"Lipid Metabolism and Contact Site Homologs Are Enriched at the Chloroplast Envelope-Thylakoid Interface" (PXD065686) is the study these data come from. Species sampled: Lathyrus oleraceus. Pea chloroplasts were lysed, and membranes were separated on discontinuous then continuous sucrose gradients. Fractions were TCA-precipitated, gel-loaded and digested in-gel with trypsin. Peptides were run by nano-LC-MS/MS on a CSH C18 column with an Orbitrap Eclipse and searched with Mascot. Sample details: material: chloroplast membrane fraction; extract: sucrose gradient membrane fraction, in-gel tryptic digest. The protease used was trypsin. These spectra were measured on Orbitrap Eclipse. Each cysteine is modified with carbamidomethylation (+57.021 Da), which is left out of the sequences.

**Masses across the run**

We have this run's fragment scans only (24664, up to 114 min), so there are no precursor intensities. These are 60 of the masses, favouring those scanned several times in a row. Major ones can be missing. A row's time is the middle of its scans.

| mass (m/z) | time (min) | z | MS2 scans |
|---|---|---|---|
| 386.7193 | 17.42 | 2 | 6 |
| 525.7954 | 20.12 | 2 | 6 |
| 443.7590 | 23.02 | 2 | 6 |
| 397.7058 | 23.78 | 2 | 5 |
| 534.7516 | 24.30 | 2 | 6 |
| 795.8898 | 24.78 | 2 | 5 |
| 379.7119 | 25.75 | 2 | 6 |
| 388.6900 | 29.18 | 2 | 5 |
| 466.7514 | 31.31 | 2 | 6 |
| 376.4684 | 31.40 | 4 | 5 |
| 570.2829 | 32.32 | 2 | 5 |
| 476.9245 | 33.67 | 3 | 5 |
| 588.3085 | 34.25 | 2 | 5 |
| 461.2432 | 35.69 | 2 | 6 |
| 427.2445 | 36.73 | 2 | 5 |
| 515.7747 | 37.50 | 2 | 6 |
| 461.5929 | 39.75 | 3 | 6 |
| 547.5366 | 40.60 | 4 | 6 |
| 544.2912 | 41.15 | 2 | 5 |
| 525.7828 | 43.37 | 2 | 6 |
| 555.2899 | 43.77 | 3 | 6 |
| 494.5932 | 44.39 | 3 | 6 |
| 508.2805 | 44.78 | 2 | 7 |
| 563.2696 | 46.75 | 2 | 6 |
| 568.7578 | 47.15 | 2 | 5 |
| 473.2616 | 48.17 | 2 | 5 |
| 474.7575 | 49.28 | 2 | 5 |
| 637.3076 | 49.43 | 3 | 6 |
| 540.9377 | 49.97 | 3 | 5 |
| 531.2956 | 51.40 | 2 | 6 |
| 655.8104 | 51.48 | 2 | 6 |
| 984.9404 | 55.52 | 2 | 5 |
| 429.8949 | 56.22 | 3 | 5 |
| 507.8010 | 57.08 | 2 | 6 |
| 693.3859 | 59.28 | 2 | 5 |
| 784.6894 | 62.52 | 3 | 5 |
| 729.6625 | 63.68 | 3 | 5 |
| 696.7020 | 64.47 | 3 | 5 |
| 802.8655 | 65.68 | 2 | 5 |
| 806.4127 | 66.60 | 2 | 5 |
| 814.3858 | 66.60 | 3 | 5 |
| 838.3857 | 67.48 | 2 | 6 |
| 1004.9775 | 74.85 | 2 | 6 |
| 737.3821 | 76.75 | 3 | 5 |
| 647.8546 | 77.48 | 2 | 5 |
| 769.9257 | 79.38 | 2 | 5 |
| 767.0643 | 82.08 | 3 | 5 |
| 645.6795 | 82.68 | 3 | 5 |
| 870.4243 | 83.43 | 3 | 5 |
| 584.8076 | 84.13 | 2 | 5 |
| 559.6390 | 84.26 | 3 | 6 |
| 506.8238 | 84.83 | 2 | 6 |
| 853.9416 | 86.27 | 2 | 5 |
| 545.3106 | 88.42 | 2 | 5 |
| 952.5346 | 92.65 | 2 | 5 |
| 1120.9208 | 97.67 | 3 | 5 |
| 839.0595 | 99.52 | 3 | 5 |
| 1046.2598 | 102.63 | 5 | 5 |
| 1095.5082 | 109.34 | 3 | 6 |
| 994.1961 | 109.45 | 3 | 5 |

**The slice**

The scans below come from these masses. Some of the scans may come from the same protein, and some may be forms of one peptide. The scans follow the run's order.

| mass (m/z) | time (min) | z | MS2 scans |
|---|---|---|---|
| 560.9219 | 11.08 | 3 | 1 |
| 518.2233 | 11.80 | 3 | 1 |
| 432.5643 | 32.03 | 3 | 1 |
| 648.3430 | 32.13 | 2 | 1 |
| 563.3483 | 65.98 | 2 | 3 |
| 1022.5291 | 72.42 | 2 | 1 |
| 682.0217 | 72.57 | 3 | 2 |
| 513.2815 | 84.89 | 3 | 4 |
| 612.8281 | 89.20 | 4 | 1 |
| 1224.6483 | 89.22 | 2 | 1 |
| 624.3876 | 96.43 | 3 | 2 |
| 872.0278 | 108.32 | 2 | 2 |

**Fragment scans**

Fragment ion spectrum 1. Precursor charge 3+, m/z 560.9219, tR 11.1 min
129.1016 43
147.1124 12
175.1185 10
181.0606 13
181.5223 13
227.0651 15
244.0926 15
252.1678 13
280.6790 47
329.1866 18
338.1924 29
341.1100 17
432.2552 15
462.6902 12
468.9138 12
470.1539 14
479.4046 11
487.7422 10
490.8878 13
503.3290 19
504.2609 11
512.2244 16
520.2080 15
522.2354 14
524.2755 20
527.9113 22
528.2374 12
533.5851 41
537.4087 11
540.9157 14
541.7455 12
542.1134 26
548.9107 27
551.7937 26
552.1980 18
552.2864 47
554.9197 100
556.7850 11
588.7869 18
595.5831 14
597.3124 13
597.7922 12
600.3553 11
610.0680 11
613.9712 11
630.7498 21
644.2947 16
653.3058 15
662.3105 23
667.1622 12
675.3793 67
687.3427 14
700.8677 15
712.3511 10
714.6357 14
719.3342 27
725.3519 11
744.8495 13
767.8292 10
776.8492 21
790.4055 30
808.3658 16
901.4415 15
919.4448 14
Fragment matches:
* 147.1124 = y1
* 503.3290 = y4
* 252.1678 = y4(2+)
* 280.6790 = y5(2+)
* 675.3793 = y6
* 338.1924 = y6(2+)
* 790.4055 = y7
* 919.4448 = y8
* 524.2755 = y9(2+)
* 597.7922 = y10(2+)
* 662.3105 = y11(2+)
* 719.3342 = y12(2+)
* 776.8492 = y13(2+)
* 244.0926 = b2
* 767.8292 = b13(2+)
* 129.1016 = y1-H2O
* 329.1866 = y6-H2O(2+)
* 901.4415 = y8-H2O
* 588.7869 = y10-H2O(2+)
* 653.3058 = y11-H2O(2+)
* 744.8495 = y13-CH4SO(2+)
* 227.0651 = b2-NH3
* 341.1100 = b3-NH3
* 470.1539 = b4-NH3
* 552.1980 = b9-H2O(2+)
* 554.9197 = precursor-H2O(3+)
* 520.2080 = internal-M(ox)KED
First choice: QDNEM(ox)KEDN(deam)GSIRK
Estimated confidence: almost certain
Not ruled out: nothing close

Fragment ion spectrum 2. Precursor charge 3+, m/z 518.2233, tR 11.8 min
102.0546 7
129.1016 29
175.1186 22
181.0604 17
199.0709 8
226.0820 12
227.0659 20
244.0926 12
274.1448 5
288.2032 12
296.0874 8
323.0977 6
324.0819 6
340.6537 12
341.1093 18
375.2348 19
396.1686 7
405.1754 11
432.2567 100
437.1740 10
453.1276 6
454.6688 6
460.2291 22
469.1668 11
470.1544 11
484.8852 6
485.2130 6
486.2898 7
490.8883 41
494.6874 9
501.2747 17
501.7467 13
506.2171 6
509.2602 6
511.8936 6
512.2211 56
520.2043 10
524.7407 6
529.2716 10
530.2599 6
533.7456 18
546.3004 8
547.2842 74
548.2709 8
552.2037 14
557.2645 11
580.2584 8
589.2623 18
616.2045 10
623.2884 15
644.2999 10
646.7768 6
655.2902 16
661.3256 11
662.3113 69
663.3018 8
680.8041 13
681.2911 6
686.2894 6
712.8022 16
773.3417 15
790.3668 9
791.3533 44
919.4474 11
Against scan 1, this peptide measures about 128.10 Da lighter. Recurring here: scan 1's b2. Moved by the same mass, divided by the ion's charge: that scan's y4 to 375.2348 (y3 here), y6 to 547.2842 (y5 here), y6(2+) to 274.1448 (y5(2+) here), y7 to 662.3113 (y6 here), y8 to 791.3533 (y7 here).
Fragment matches:
* 175.1186 = y1
* 288.2032 = y2
* 375.2348 = y3
* 432.2567 = y4
* 547.2842 = y5
* 274.1448 = y5(2+)
* 662.3113 = y6
* 791.3533 = y7
* 919.4474 = y8
* 460.2291 = y8(2+)
* 533.7456 = y9(2+)
* 655.2902 = y11(2+)
* 712.8022 = y12(2+)
* 244.0926 = b2
* 529.2716 = y5-H2O
* 530.2599 = y5-NH3
* 644.2999 = y6-H2O
* 773.3417 = y7-H2O
* 501.7467 = y9-CH4SO(2+)
* 524.7407 = y9-H2O(2+)
* 589.2623 = y10-H2O(2+)
* 623.2884 = y11-CH4SO(2+)
* 646.7768 = y11-NH3(2+)
* 680.8041 = y12-CH4SO(2+)
* 226.0820 = b2-H2O
* 227.0659 = b2-NH3
* 341.1093 = b3-NH3
* 469.1668 = b4-H2O
* 470.1544 = b4-NH3
* 616.2045 = b5-H2O
* 437.1740 = b7-H2O(2+)
* 494.6874 = b8-H2O(2+)
* 552.2037 = b9-H2O(2+)
* 512.2211 = precursor-H2O(3+)
* 520.2043 = internal-M(ox)KED
* 102.0546 = immonium E
First choice: QDNEM(ox)KEDN(deam)GSIR
Estimated confidence: almost certain
Not ruled out: nothing close

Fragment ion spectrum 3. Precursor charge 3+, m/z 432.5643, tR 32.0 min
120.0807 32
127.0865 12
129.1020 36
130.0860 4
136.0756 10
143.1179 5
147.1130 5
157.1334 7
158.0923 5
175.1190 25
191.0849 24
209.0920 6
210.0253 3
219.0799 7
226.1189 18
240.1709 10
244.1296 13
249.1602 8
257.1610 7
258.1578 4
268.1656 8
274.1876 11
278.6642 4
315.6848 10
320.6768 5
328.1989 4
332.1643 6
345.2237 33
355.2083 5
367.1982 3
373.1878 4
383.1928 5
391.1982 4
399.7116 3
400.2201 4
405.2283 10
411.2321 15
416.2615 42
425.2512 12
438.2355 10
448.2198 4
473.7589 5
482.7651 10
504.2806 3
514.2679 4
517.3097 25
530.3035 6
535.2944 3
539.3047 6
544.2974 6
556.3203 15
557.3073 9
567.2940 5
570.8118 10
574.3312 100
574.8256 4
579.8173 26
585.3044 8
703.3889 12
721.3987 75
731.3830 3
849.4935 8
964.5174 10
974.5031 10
Fragment matches:
* 175.1190 = y1
* 274.1876 = y2
* 345.2237 = y3
* 416.2615 = y4
* 517.3097 = y5
* 574.3312 = y6
* 721.3987 = y7
* 849.4935 = y8
* 425.2512 = y8(2+)
* 964.5174 = y9
* 482.7651 = y9(2+)
* 539.3047 = y10(2+)
* 574.8256 = y11(2+)
* 219.0799 = b2
* 332.1643 = b3
* 158.0923 = y1-NH3
* 257.1610 = y2-NH3
* 328.1989 = y3-NH3
* 556.3203 = y6-H2O
* 557.3073 = y6-NH3
* 278.6642 = y6-H2O(2+)
* 703.3889 = y7-H2O
* 473.7589 = y9-H2O(2+)
* 530.3035 = y10-H2O(2+)
* 268.1656 = b3-CH4SO
* 383.1928 = b4-CH4SO
* 191.0849 = a2
* 411.2321 = precursor-CH4SO(3+)
* 244.1296 = internal-DK
* 391.1982 = internal-DKF
* 448.2198 = internal-DKFG
* 504.2806 = internal-IDKF
* 120.0807 = immonium F
First choice: M(ox)AIDKFGTAAVR
Estimated confidence: almost certain
Not ruled out: nothing close

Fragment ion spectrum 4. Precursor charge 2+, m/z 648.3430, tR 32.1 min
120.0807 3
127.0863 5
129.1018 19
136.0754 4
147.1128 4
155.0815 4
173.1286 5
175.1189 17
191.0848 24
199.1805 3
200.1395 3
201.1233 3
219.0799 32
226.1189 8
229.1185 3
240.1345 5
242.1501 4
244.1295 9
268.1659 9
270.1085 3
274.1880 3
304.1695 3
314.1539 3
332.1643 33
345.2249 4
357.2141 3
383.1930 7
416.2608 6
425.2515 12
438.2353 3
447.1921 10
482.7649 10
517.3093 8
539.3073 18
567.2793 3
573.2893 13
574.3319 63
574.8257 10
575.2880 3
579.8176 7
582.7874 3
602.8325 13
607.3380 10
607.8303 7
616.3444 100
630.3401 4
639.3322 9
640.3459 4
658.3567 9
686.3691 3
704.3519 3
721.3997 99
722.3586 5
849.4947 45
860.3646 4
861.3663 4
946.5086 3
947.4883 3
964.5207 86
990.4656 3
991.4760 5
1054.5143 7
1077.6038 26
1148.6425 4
Same neutral mass as scan 3, at another charge and at about the same time. Recurring here: that scan's y6, y7, y8, y8(2+), y9, y9(2+), y10(2+) and y11(2+).
Fragment matches:
* 175.1189 = y1
* 274.1880 = y2
* 345.2249 = y3
* 416.2608 = y4
* 517.3093 = y5
* 574.3319 = y6
* 721.3997 = y7
* 849.4947 = y8
* 425.2515 = y8(2+)
* 964.5207 = y9
* 482.7649 = y9(2+)
* 1077.6038 = y10
* 539.3073 = y10(2+)
* 1148.6425 = y11
* 574.8257 = y11(2+)
* 219.0799 = b2
* 332.1643 = b3
* 447.1921 = b4
* 575.2880 = b5
* 722.3586 = b6
* 946.5086 = y9-H2O
* 947.4883 = y9-NH3
* 155.0815 = b2-CH4SO
* 268.1659 = b3-CH4SO
* 314.1539 = b3-H2O
* 383.1930 = b4-CH4SO
* 658.3567 = b6-CH4SO
* 191.0848 = a2
* 304.1695 = a3
* 616.3444 = precursor-CH4SO(2+)
* 639.3322 = precursor-H2O(2+)
* 201.1233 = internal-ID-CO
* 229.1185 = internal-ID
* 242.1501 = internal-AAV
* 244.1295 = internal-DK
* 357.2141 = internal-IDK
* 120.0807 = immonium F
First choice: M(ox)AIDKFGTAAVR
Estimated confidence: almost certain
Not ruled out: nothing close

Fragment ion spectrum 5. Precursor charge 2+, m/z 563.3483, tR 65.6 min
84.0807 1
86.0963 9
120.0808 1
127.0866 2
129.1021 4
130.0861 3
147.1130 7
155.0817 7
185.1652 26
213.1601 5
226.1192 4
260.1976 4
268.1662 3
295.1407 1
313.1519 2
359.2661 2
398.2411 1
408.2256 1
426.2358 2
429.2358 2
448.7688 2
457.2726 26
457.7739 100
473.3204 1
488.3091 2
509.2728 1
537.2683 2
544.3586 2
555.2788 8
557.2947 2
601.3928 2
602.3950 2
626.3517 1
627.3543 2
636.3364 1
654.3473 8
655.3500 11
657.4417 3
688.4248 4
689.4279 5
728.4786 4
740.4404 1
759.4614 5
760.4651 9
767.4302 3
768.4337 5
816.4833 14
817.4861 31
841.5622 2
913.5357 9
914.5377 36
Fragment matches:
* 147.1130 = y1
* 260.1976 = y2
* 359.2661 = y3
* 488.3091 = y4
* 601.3928 = y5
* 688.4248 = y6
* 759.4614 = y7
* 816.4833 = y8
* 913.5357 = y9
* 457.2726 = y9(2+)
* 213.1601 = b2
* 767.4302 = b8
* 129.1021 = y1-H2O
* 130.0861 = y1-NH3
* 185.1652 = a2
* 226.1192 = internal-PGA
* 268.1662 = internal-IPG
* 313.1519 = internal-PGAS
* 426.2358 = internal-PGASL
* 429.2358 = internal-SLEV
* 555.2788 = internal-PGASLE
* 84.0807 = immonium K-NH3
* 86.0963 = immonium L/I
First choice: VIPGASLEVIK
Estimated confidence: almost certain
Not ruled out: nothing close

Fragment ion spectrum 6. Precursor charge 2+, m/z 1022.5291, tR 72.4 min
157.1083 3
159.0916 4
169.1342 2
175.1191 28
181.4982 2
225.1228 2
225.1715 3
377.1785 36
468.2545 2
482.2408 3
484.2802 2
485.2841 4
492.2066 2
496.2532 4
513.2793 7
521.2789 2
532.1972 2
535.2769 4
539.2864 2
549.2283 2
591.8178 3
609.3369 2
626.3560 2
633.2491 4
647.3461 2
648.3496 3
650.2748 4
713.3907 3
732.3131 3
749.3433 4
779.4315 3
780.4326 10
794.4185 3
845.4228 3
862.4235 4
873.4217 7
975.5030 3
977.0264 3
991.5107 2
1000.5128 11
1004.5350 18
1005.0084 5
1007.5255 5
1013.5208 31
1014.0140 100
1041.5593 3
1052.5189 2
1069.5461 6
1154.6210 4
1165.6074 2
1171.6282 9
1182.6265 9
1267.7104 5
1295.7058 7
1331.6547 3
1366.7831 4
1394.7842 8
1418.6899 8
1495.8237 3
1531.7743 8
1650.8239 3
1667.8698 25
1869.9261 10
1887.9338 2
Fragment matches:
* 175.1191 = y1
* 377.1785 = y3
* 492.2066 = y4
* 549.2283 = y5
* 650.2748 = y6
* 749.3433 = y7
* 862.4235 = y8
* 975.5030 = y9
* 1171.6282 = y11
* 1331.6547 = y12
* 1418.6899 = y13
* 1531.7743 = y14
* 1887.9338 = y17
* 513.2793 = b4
* 626.3560 = b5
* 713.3907 = b6
* 873.4217 = b7
* 1069.5461 = b9
* 535.2769 = b9(2+)
* 1182.6265 = b10
* 591.8178 = b10(2+)
* 1295.7058 = b11
* 648.3496 = b11(2+)
* 1394.7842 = b12
* 1495.8237 = b13
* 1667.8698 = b15
* 1869.9261 = b17
* 157.1083 = y1-H2O
* 532.1972 = y5-NH3
* 633.2491 = y6-NH3
* 732.3131 = y7-NH3
* 1154.6210 = y11-NH3
* 496.2532 = b4-NH3
* 609.3369 = b5-NH3
* 1052.5189 = b9-NH3
* 1165.6074 = b10-NH3
* 1650.8239 = b15-NH3
* 485.2841 = a4
* 845.4228 = a7
* 1267.7104 = a11
* 1366.7831 = a12
* 1013.5208 = precursor-H2O(2+)
* 1014.0140 = precursor-NH3(2+)
First choice: RLNEISCPVLIVTGDSDR
Estimated confidence: almost certain
Not ruled out: nothing close

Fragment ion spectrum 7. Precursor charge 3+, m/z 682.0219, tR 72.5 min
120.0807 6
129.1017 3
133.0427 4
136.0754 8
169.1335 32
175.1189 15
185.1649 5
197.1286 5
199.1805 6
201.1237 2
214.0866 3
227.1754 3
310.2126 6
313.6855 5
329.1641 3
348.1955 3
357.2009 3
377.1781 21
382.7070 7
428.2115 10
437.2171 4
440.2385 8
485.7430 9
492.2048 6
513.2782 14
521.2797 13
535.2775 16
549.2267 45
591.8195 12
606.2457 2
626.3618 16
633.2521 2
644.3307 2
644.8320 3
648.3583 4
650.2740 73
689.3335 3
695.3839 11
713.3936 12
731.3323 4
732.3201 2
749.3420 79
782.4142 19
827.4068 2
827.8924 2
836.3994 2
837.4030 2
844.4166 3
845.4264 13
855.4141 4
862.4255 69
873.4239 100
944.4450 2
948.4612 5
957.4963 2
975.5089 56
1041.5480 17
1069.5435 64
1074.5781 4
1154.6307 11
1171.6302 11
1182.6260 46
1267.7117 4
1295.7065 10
The same neutral mass as scan 6, in a different charge state and at about the same time. The peaks in common include that scan's y3, y4, y5, y6, y7, y8, y9 and y11.
Fragment matches:
* 175.1189 = y1
* 377.1781 = y3
* 492.2048 = y4
* 549.2267 = y5
* 650.2740 = y6
* 749.3420 = y7
* 862.4255 = y8
* 975.5089 = y9
* 1074.5781 = y10
* 1171.6302 = y11
* 513.2782 = b4
* 626.3618 = b5
* 313.6855 = b5(2+)
* 713.3936 = b6
* 357.2009 = b6(2+)
* 873.4239 = b7
* 437.2171 = b7(2+)
* 485.7430 = b8(2+)
* 1069.5435 = b9
* 535.2775 = b9(2+)
* 1182.6260 = b10
* 591.8195 = b10(2+)
* 1295.7065 = b11
* 648.3583 = b11(2+)
* 633.2521 = y6-NH3
* 731.3323 = y7-H2O
* 732.3201 = y7-NH3
* 844.4166 = y8-H2O
* 957.4963 = y9-H2O
* 695.3839 = b6-H2O
* 348.1955 = b6-H2O(2+)
* 855.4141 = b7-H2O
* 428.2115 = b7-H2O(2+)
* 845.4264 = a7
* 1041.5480 = a9
* 1154.6307 = a10
* 1267.7117 = a11
* 169.1335 = internal-PV-CO
* 197.1286 = internal-PV
* 199.1805 = internal-LI-CO
* 201.1237 = internal-IS
* 227.1754 = internal-LI
* 310.2126 = internal-PVL
* 133.0427 = immonium C(cam)
First choice: RLNEISCPVLIVTGDSDR
Estimated confidence: almost certain
Not ruled out: nothing close

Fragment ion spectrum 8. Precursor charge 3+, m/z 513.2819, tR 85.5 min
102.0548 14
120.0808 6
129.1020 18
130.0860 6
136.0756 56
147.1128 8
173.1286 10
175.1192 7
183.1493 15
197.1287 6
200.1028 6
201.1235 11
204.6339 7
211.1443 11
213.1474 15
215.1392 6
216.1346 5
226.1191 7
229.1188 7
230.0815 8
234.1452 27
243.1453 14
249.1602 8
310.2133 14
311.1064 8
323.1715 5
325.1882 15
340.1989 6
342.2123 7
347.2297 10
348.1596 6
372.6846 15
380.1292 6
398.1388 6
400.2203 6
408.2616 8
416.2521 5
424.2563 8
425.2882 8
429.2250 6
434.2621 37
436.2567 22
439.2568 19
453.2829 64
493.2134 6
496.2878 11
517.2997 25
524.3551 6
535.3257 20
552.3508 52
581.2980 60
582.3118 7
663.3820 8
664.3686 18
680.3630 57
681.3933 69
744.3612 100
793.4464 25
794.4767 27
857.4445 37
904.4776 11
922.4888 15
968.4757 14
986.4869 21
Fragment matches:
* 147.1128 = y1
* 234.1452 = y2
* 347.2297 = y3
* 434.2621 = y4
* 581.2980 = y5
* 744.3612 = y6
* 372.6846 = y6(2+)
* 857.4445 = y7
* 429.2250 = y7(2+)
* 986.4869 = y8
* 400.2203 = y10(3+)
* 243.1453 = b2
* 340.1989 = b3
* 453.2829 = b4
* 552.3508 = b5
* 681.3933 = b6
* 794.4767 = b7
* 129.1020 = y1-H2O
* 130.0860 = y1-NH3
* 216.1346 = y2-H2O
* 416.2521 = y4-H2O
* 517.2997 = y5-CH4SO
* 680.3630 = y6-CH4SO
* 793.4464 = y7-CH4SO
* 922.4888 = y8-CH4SO
* 968.4757 = y8-H2O
* 226.1191 = b2-NH3
* 323.1715 = b3-NH3
* 436.2567 = b4-NH3
* 535.3257 = b5-NH3
* 663.3820 = b6-H2O
* 664.3686 = b6-NH3
* 425.2882 = a4
* 524.3551 = a5
* 173.1286 = internal-SL-CO
* 183.1493 = internal-PI-CO
* 201.1235 = internal-SL
* 211.1443 = internal-PI
* 229.1188 = internal-VE
* 310.2133 = internal-PIV
* 311.1064 = internal-YM(ox)
* 325.1882 = internal-NPI
* 348.1596 = internal-M(ox)SL
* 380.1292 = internal-YM(ox)S-H2O
* 398.1388 = internal-YM(ox)S
* 424.2563 = internal-NPIV
* 439.2568 = internal-PIVE
* 102.0548 = immonium E
* 136.0756 = immonium Y
First choice: KNPIVELYM(ox)SLSK
Estimated confidence: almost certain
Not ruled out: nothing close

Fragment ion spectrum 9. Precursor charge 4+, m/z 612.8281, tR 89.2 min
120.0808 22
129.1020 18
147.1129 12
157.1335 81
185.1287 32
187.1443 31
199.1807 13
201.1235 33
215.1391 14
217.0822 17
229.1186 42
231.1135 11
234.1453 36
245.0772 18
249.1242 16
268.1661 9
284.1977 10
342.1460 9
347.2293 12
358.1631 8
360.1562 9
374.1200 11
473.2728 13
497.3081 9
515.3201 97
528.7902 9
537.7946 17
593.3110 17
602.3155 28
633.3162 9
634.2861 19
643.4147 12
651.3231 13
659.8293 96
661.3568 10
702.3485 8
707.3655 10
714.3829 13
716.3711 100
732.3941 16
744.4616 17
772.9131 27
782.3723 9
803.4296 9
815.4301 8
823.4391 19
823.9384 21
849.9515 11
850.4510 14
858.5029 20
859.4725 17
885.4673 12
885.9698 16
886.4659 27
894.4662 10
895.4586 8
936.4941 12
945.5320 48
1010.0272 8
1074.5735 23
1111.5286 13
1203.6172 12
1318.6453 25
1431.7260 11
Fragment matches:
* 147.1129 = y1
* 234.1453 = y2
* 347.2293 = y3
* 515.3201 = y5
* 643.4147 = y6
* 744.4616 = y7
* 858.5029 = y8
* 945.5320 = y9
* 473.2728 = y9(2+)
* 1074.5735 = y10
* 537.7946 = y10(2+)
* 1203.6172 = y11
* 602.3155 = y11(2+)
* 1318.6453 = y12
* 659.8293 = y12(2+)
* 1431.7260 = y13
* 716.3711 = y13(2+)
* 772.9131 = y14(2+)
* 823.4391 = y15(2+)
* 894.4662 = y17(2+)
* 185.1287 = b2
* 284.1977 = b3
* 661.3568 = b6
* 732.3941 = b7
* 803.4296 = b8
* 129.1020 = y1-H2O
* 201.1235 = y4-NH3(2+)
* 497.3081 = y5-H2O
* 528.7902 = y10-H2O(2+)
* 593.3110 = y11-H2O(2+)
* 707.3655 = y13-H2O(2+)
* 849.9515 = y16-H2O(2+)
* 885.4673 = y17-H2O(2+)
* 1010.0272 = y19-NH3(2+)
* 714.3829 = b7-H2O
* 886.4659 = b9-H2O
* 157.1335 = a2
* 187.1443 = internal-TL-CO
* 215.1391 = internal-TL
* 217.0822 = internal-ES
* 229.1186 = internal-VE
* 231.1135 = internal-FT-H2O
* 245.0772 = internal-DE
* 249.1242 = internal-FT
* 358.1631 = internal-LDE
* 374.1200 = internal-DEE
* 120.0808 = immonium F
* 823.9384 = y15(2+) 13C
* 850.4510 = y16-H2O(2+) 13C
* 885.9698 = y17-H2O(2+) 13C
First choice: ALVEFTAATLLDEESNTKPALSK
Estimated confidence: almost certain
Not ruled out: nothing close

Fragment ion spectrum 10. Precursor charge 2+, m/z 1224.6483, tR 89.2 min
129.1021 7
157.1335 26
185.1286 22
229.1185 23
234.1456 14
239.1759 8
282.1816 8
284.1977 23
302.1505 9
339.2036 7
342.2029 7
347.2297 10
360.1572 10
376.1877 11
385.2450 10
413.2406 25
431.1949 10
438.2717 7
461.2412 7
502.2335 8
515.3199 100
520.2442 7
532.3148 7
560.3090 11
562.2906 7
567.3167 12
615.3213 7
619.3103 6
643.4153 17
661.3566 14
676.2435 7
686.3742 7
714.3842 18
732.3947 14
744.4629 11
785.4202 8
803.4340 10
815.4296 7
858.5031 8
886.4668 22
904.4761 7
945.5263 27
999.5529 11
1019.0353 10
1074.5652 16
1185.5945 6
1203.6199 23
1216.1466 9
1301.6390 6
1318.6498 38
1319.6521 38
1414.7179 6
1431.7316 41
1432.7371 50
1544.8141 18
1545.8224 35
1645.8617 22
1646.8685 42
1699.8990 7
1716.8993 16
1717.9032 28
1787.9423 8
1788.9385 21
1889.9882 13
The same neutral mass as scan 9, in a different charge state and at about the same time. The peaks in common include that scan's y3, y5, y6, y7, y8, y11, y12 and y13.
Fragment matches:
* 234.1456 = y2
* 347.2297 = y3
* 515.3199 = y5
* 643.4153 = y6
* 744.4629 = y7
* 858.5031 = y8
* 1203.6199 = y11
* 1318.6498 = y12
* 1431.7316 = y13
* 1544.8141 = y14
* 1645.8617 = y15
* 1716.8993 = y16
* 1787.9423 = y17
* 185.1286 = b2
* 284.1977 = b3
* 413.2406 = b4
* 560.3090 = b5
* 661.3566 = b6
* 732.3947 = b7
* 803.4340 = b8
* 904.4761 = b9
* 129.1021 = y1-H2O
* 1414.7179 = y13-NH3
* 714.3842 = b7-H2O
* 785.4202 = b8-H2O
* 886.4668 = b9-H2O
* 999.5529 = b10-H2O
* 157.1335 = a2
* 385.2450 = a4
* 532.3148 = a5
* 1216.1466 = precursor-NH3(2+)
* 229.1185 = internal-VE
* 282.1816 = internal-PAL
* 342.2029 = internal-LVE
* 376.1877 = internal-VEF
* 1319.6521 = y12 13C
* 1432.7371 = y13 13C
* 1646.8685 = y15 13C
* 1717.9032 = y16 13C
First choice: ALVEFTAATLLDEESNTKPALSK
Estimated confidence: almost certain
Not ruled out: nothing close

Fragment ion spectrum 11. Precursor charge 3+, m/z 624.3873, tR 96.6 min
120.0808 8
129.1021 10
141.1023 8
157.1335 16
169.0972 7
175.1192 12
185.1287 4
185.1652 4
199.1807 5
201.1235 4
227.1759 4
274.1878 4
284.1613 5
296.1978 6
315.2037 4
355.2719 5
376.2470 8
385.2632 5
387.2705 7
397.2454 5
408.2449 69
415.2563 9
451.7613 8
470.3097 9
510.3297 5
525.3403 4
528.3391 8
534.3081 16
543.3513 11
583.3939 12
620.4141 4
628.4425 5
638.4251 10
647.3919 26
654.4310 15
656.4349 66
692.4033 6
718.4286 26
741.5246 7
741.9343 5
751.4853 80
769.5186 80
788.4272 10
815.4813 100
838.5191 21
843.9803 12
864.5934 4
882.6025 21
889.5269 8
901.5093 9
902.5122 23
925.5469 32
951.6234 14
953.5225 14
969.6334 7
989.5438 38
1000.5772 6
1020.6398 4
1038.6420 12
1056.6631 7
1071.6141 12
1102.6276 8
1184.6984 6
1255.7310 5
Fragment matches:
* 175.1192 = y1
* 274.1878 = y2
* 387.2705 = y3
* 534.3081 = y4
* 647.3919 = y5
* 718.4286 = y6
* 815.4813 = y7
* 408.2449 = y7(2+)
* 902.5122 = y8
* 451.7613 = y8(2+)
* 989.5438 = y9
* 1102.6276 = y10
* 355.2719 = b3
* 543.3513 = b5
* 656.4349 = b6
* 769.5186 = b7
* 385.2632 = b7(2+)
* 882.6025 = b8
* 969.6334 = b9
* 1056.6631 = b10
* 470.3097 = y4-CH4SO
* 583.3939 = y5-CH4SO
* 654.4310 = y6-CH4SO
* 751.4853 = y7-CH4SO
* 376.2470 = y7-CH4SO(2+)
* 838.5191 = y8-CH4SO
* 925.5469 = y9-CH4SO
* 525.3403 = b5-H2O
* 638.4251 = b6-H2O
* 864.5934 = b8-H2O
* 951.6234 = b9-H2O
* 628.4425 = a6
* 741.5246 = a7
* 141.1023 = internal-PA-CO
* 169.0972 = internal-PA
* 199.1807 = internal-LL-CO
* 201.1235 = internal-LS
* 227.1759 = internal-LL
* 415.2563 = internal-LLST
First choice: KLLSTILLSSPAIM(ox)LVR
Estimated confidence: almost certain
Not ruled out: nothing close
Likely also present: AIGFVQAIAVIGKEEGIR [z=3] - b2 185.1287, y7 788.4272, y8 901.5093, y9 1000.5772, y10 1071.6141, y11 1184.6984, y12 1255.7310

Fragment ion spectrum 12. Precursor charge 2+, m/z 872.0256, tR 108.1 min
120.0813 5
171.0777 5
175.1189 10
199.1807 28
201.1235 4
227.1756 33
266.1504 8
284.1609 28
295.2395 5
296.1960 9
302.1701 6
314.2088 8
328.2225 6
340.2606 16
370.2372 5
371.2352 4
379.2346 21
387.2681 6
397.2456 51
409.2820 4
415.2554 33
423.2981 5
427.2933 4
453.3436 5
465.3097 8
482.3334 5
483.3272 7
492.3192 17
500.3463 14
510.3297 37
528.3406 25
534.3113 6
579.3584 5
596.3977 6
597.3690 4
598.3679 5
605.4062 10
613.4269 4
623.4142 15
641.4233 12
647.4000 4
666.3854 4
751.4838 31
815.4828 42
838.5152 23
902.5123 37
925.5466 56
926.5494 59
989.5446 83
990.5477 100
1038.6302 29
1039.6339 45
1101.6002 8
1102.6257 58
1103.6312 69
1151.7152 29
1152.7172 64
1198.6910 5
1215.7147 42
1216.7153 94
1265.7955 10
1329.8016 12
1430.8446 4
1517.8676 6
Compared with scan 11, the neutral mass is about 128.10 Da lighter. The peaks in common include that scan's y1, y3, y4, y7, y8, y9 and y10. Moved by the same mass: scan 11's b3 to 227.1756 (b2 here), b5 to 415.2554 (b4 here), b6 to 528.3406 (b5 here), b7 to 641.4233 (b6 here).
Fragment matches:
* 175.1189 = y1
* 387.2681 = y3
* 534.3113 = y4
* 815.4828 = y7
* 902.5123 = y8
* 989.5446 = y9
* 1102.6257 = y10
* 1215.7147 = y11
* 227.1756 = b2
* 314.2088 = b3
* 415.2554 = b4
* 528.3406 = b5
* 641.4233 = b6
* 751.4838 = y7-CH4SO
* 838.5152 = y8-CH4SO
* 925.5466 = y9-CH4SO
* 1038.6302 = y10-CH4SO
* 1151.7152 = y11-CH4SO
* 1198.6910 = y11-NH3
* 296.1960 = b3-H2O
* 397.2456 = b4-H2O
* 510.3297 = b5-H2O
* 623.4142 = b6-H2O
* 199.1807 = a2
* 500.3463 = a5
* 613.4269 = a6
* 284.1609 = internal-LST-H2O
* 302.1701 = internal-LST
* 328.2225 = internal-TIL
* 340.2606 = internal-ILL
* 427.2933 = internal-ILLS
* 926.5494 = y9-CH4SO 13C
* 990.5477 = y9 13C
* 1103.6312 = y10 13C
First choice: LLSTILLSSPAIM(ox)LVR
Estimated confidence: almost certain
Not ruled out: nothing close

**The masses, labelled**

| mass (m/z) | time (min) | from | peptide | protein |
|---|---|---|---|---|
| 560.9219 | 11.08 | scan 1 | QDNEM(ox)KEDN(deam)GSIRK | AB hydrolase-1 domain-containing protein (A0A9D4WPN5) |
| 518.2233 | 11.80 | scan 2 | QDNEM(ox)KEDN(deam)GSIR | AB hydrolase-1 domain-containing protein (A0A9D4WPN5) |
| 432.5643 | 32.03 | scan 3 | M(ox)AIDKFGTAAVR | AB hydrolase-1 domain-containing protein (A0A9D4WPN5) |
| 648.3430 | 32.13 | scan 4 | M(ox)AIDKFGTAAVR | AB hydrolase-1 domain-containing protein (A0A9D4WPN5) |
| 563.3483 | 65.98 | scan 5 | VIPGASLEVIK | AB hydrolase-1 domain-containing protein (A0A9D4WPN5) |
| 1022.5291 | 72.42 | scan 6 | RLNEISCPVLIVTGDSDR | AB hydrolase-1 domain-containing protein (A0A9D4WPN5) |
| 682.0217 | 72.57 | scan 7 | RLNEISCPVLIVTGDSDR | AB hydrolase-1 domain-containing protein (A0A9D4WPN5) |
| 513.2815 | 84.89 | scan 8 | KNPIVELYM(ox)SLSK | AB hydrolase-1 domain-containing protein (A0A9D4WPN5) |
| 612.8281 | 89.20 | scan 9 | ALVEFTAATLLDEESNTKPALSK | AB hydrolase-1 domain-containing protein (A0A9D4WPN5) |
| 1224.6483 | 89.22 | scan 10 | ALVEFTAATLLDEESNTKPALSK | AB hydrolase-1 domain-containing protein (A0A9D4WPN5) |
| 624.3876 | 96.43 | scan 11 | KLLSTILLSSPAIM(ox)LVR | AB hydrolase-1 domain-containing protein (A0A9D4WPN5) |
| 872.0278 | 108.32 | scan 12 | LLSTILLSSPAIM(ox)LVR | AB hydrolase-1 domain-containing protein (A0A9D4WPN5) |

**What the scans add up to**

- Scans 1, 2, 3, 4, 5, 6, 7, 8, 9, 10, 11 and 12: 9 peptides of AB hydrolase-1 domain-containing protein (KIW84_052192, A0A9D4WPN5). These scans cover residues 253-278, 304-332, 361-401 and 414-424 of its 462 residues.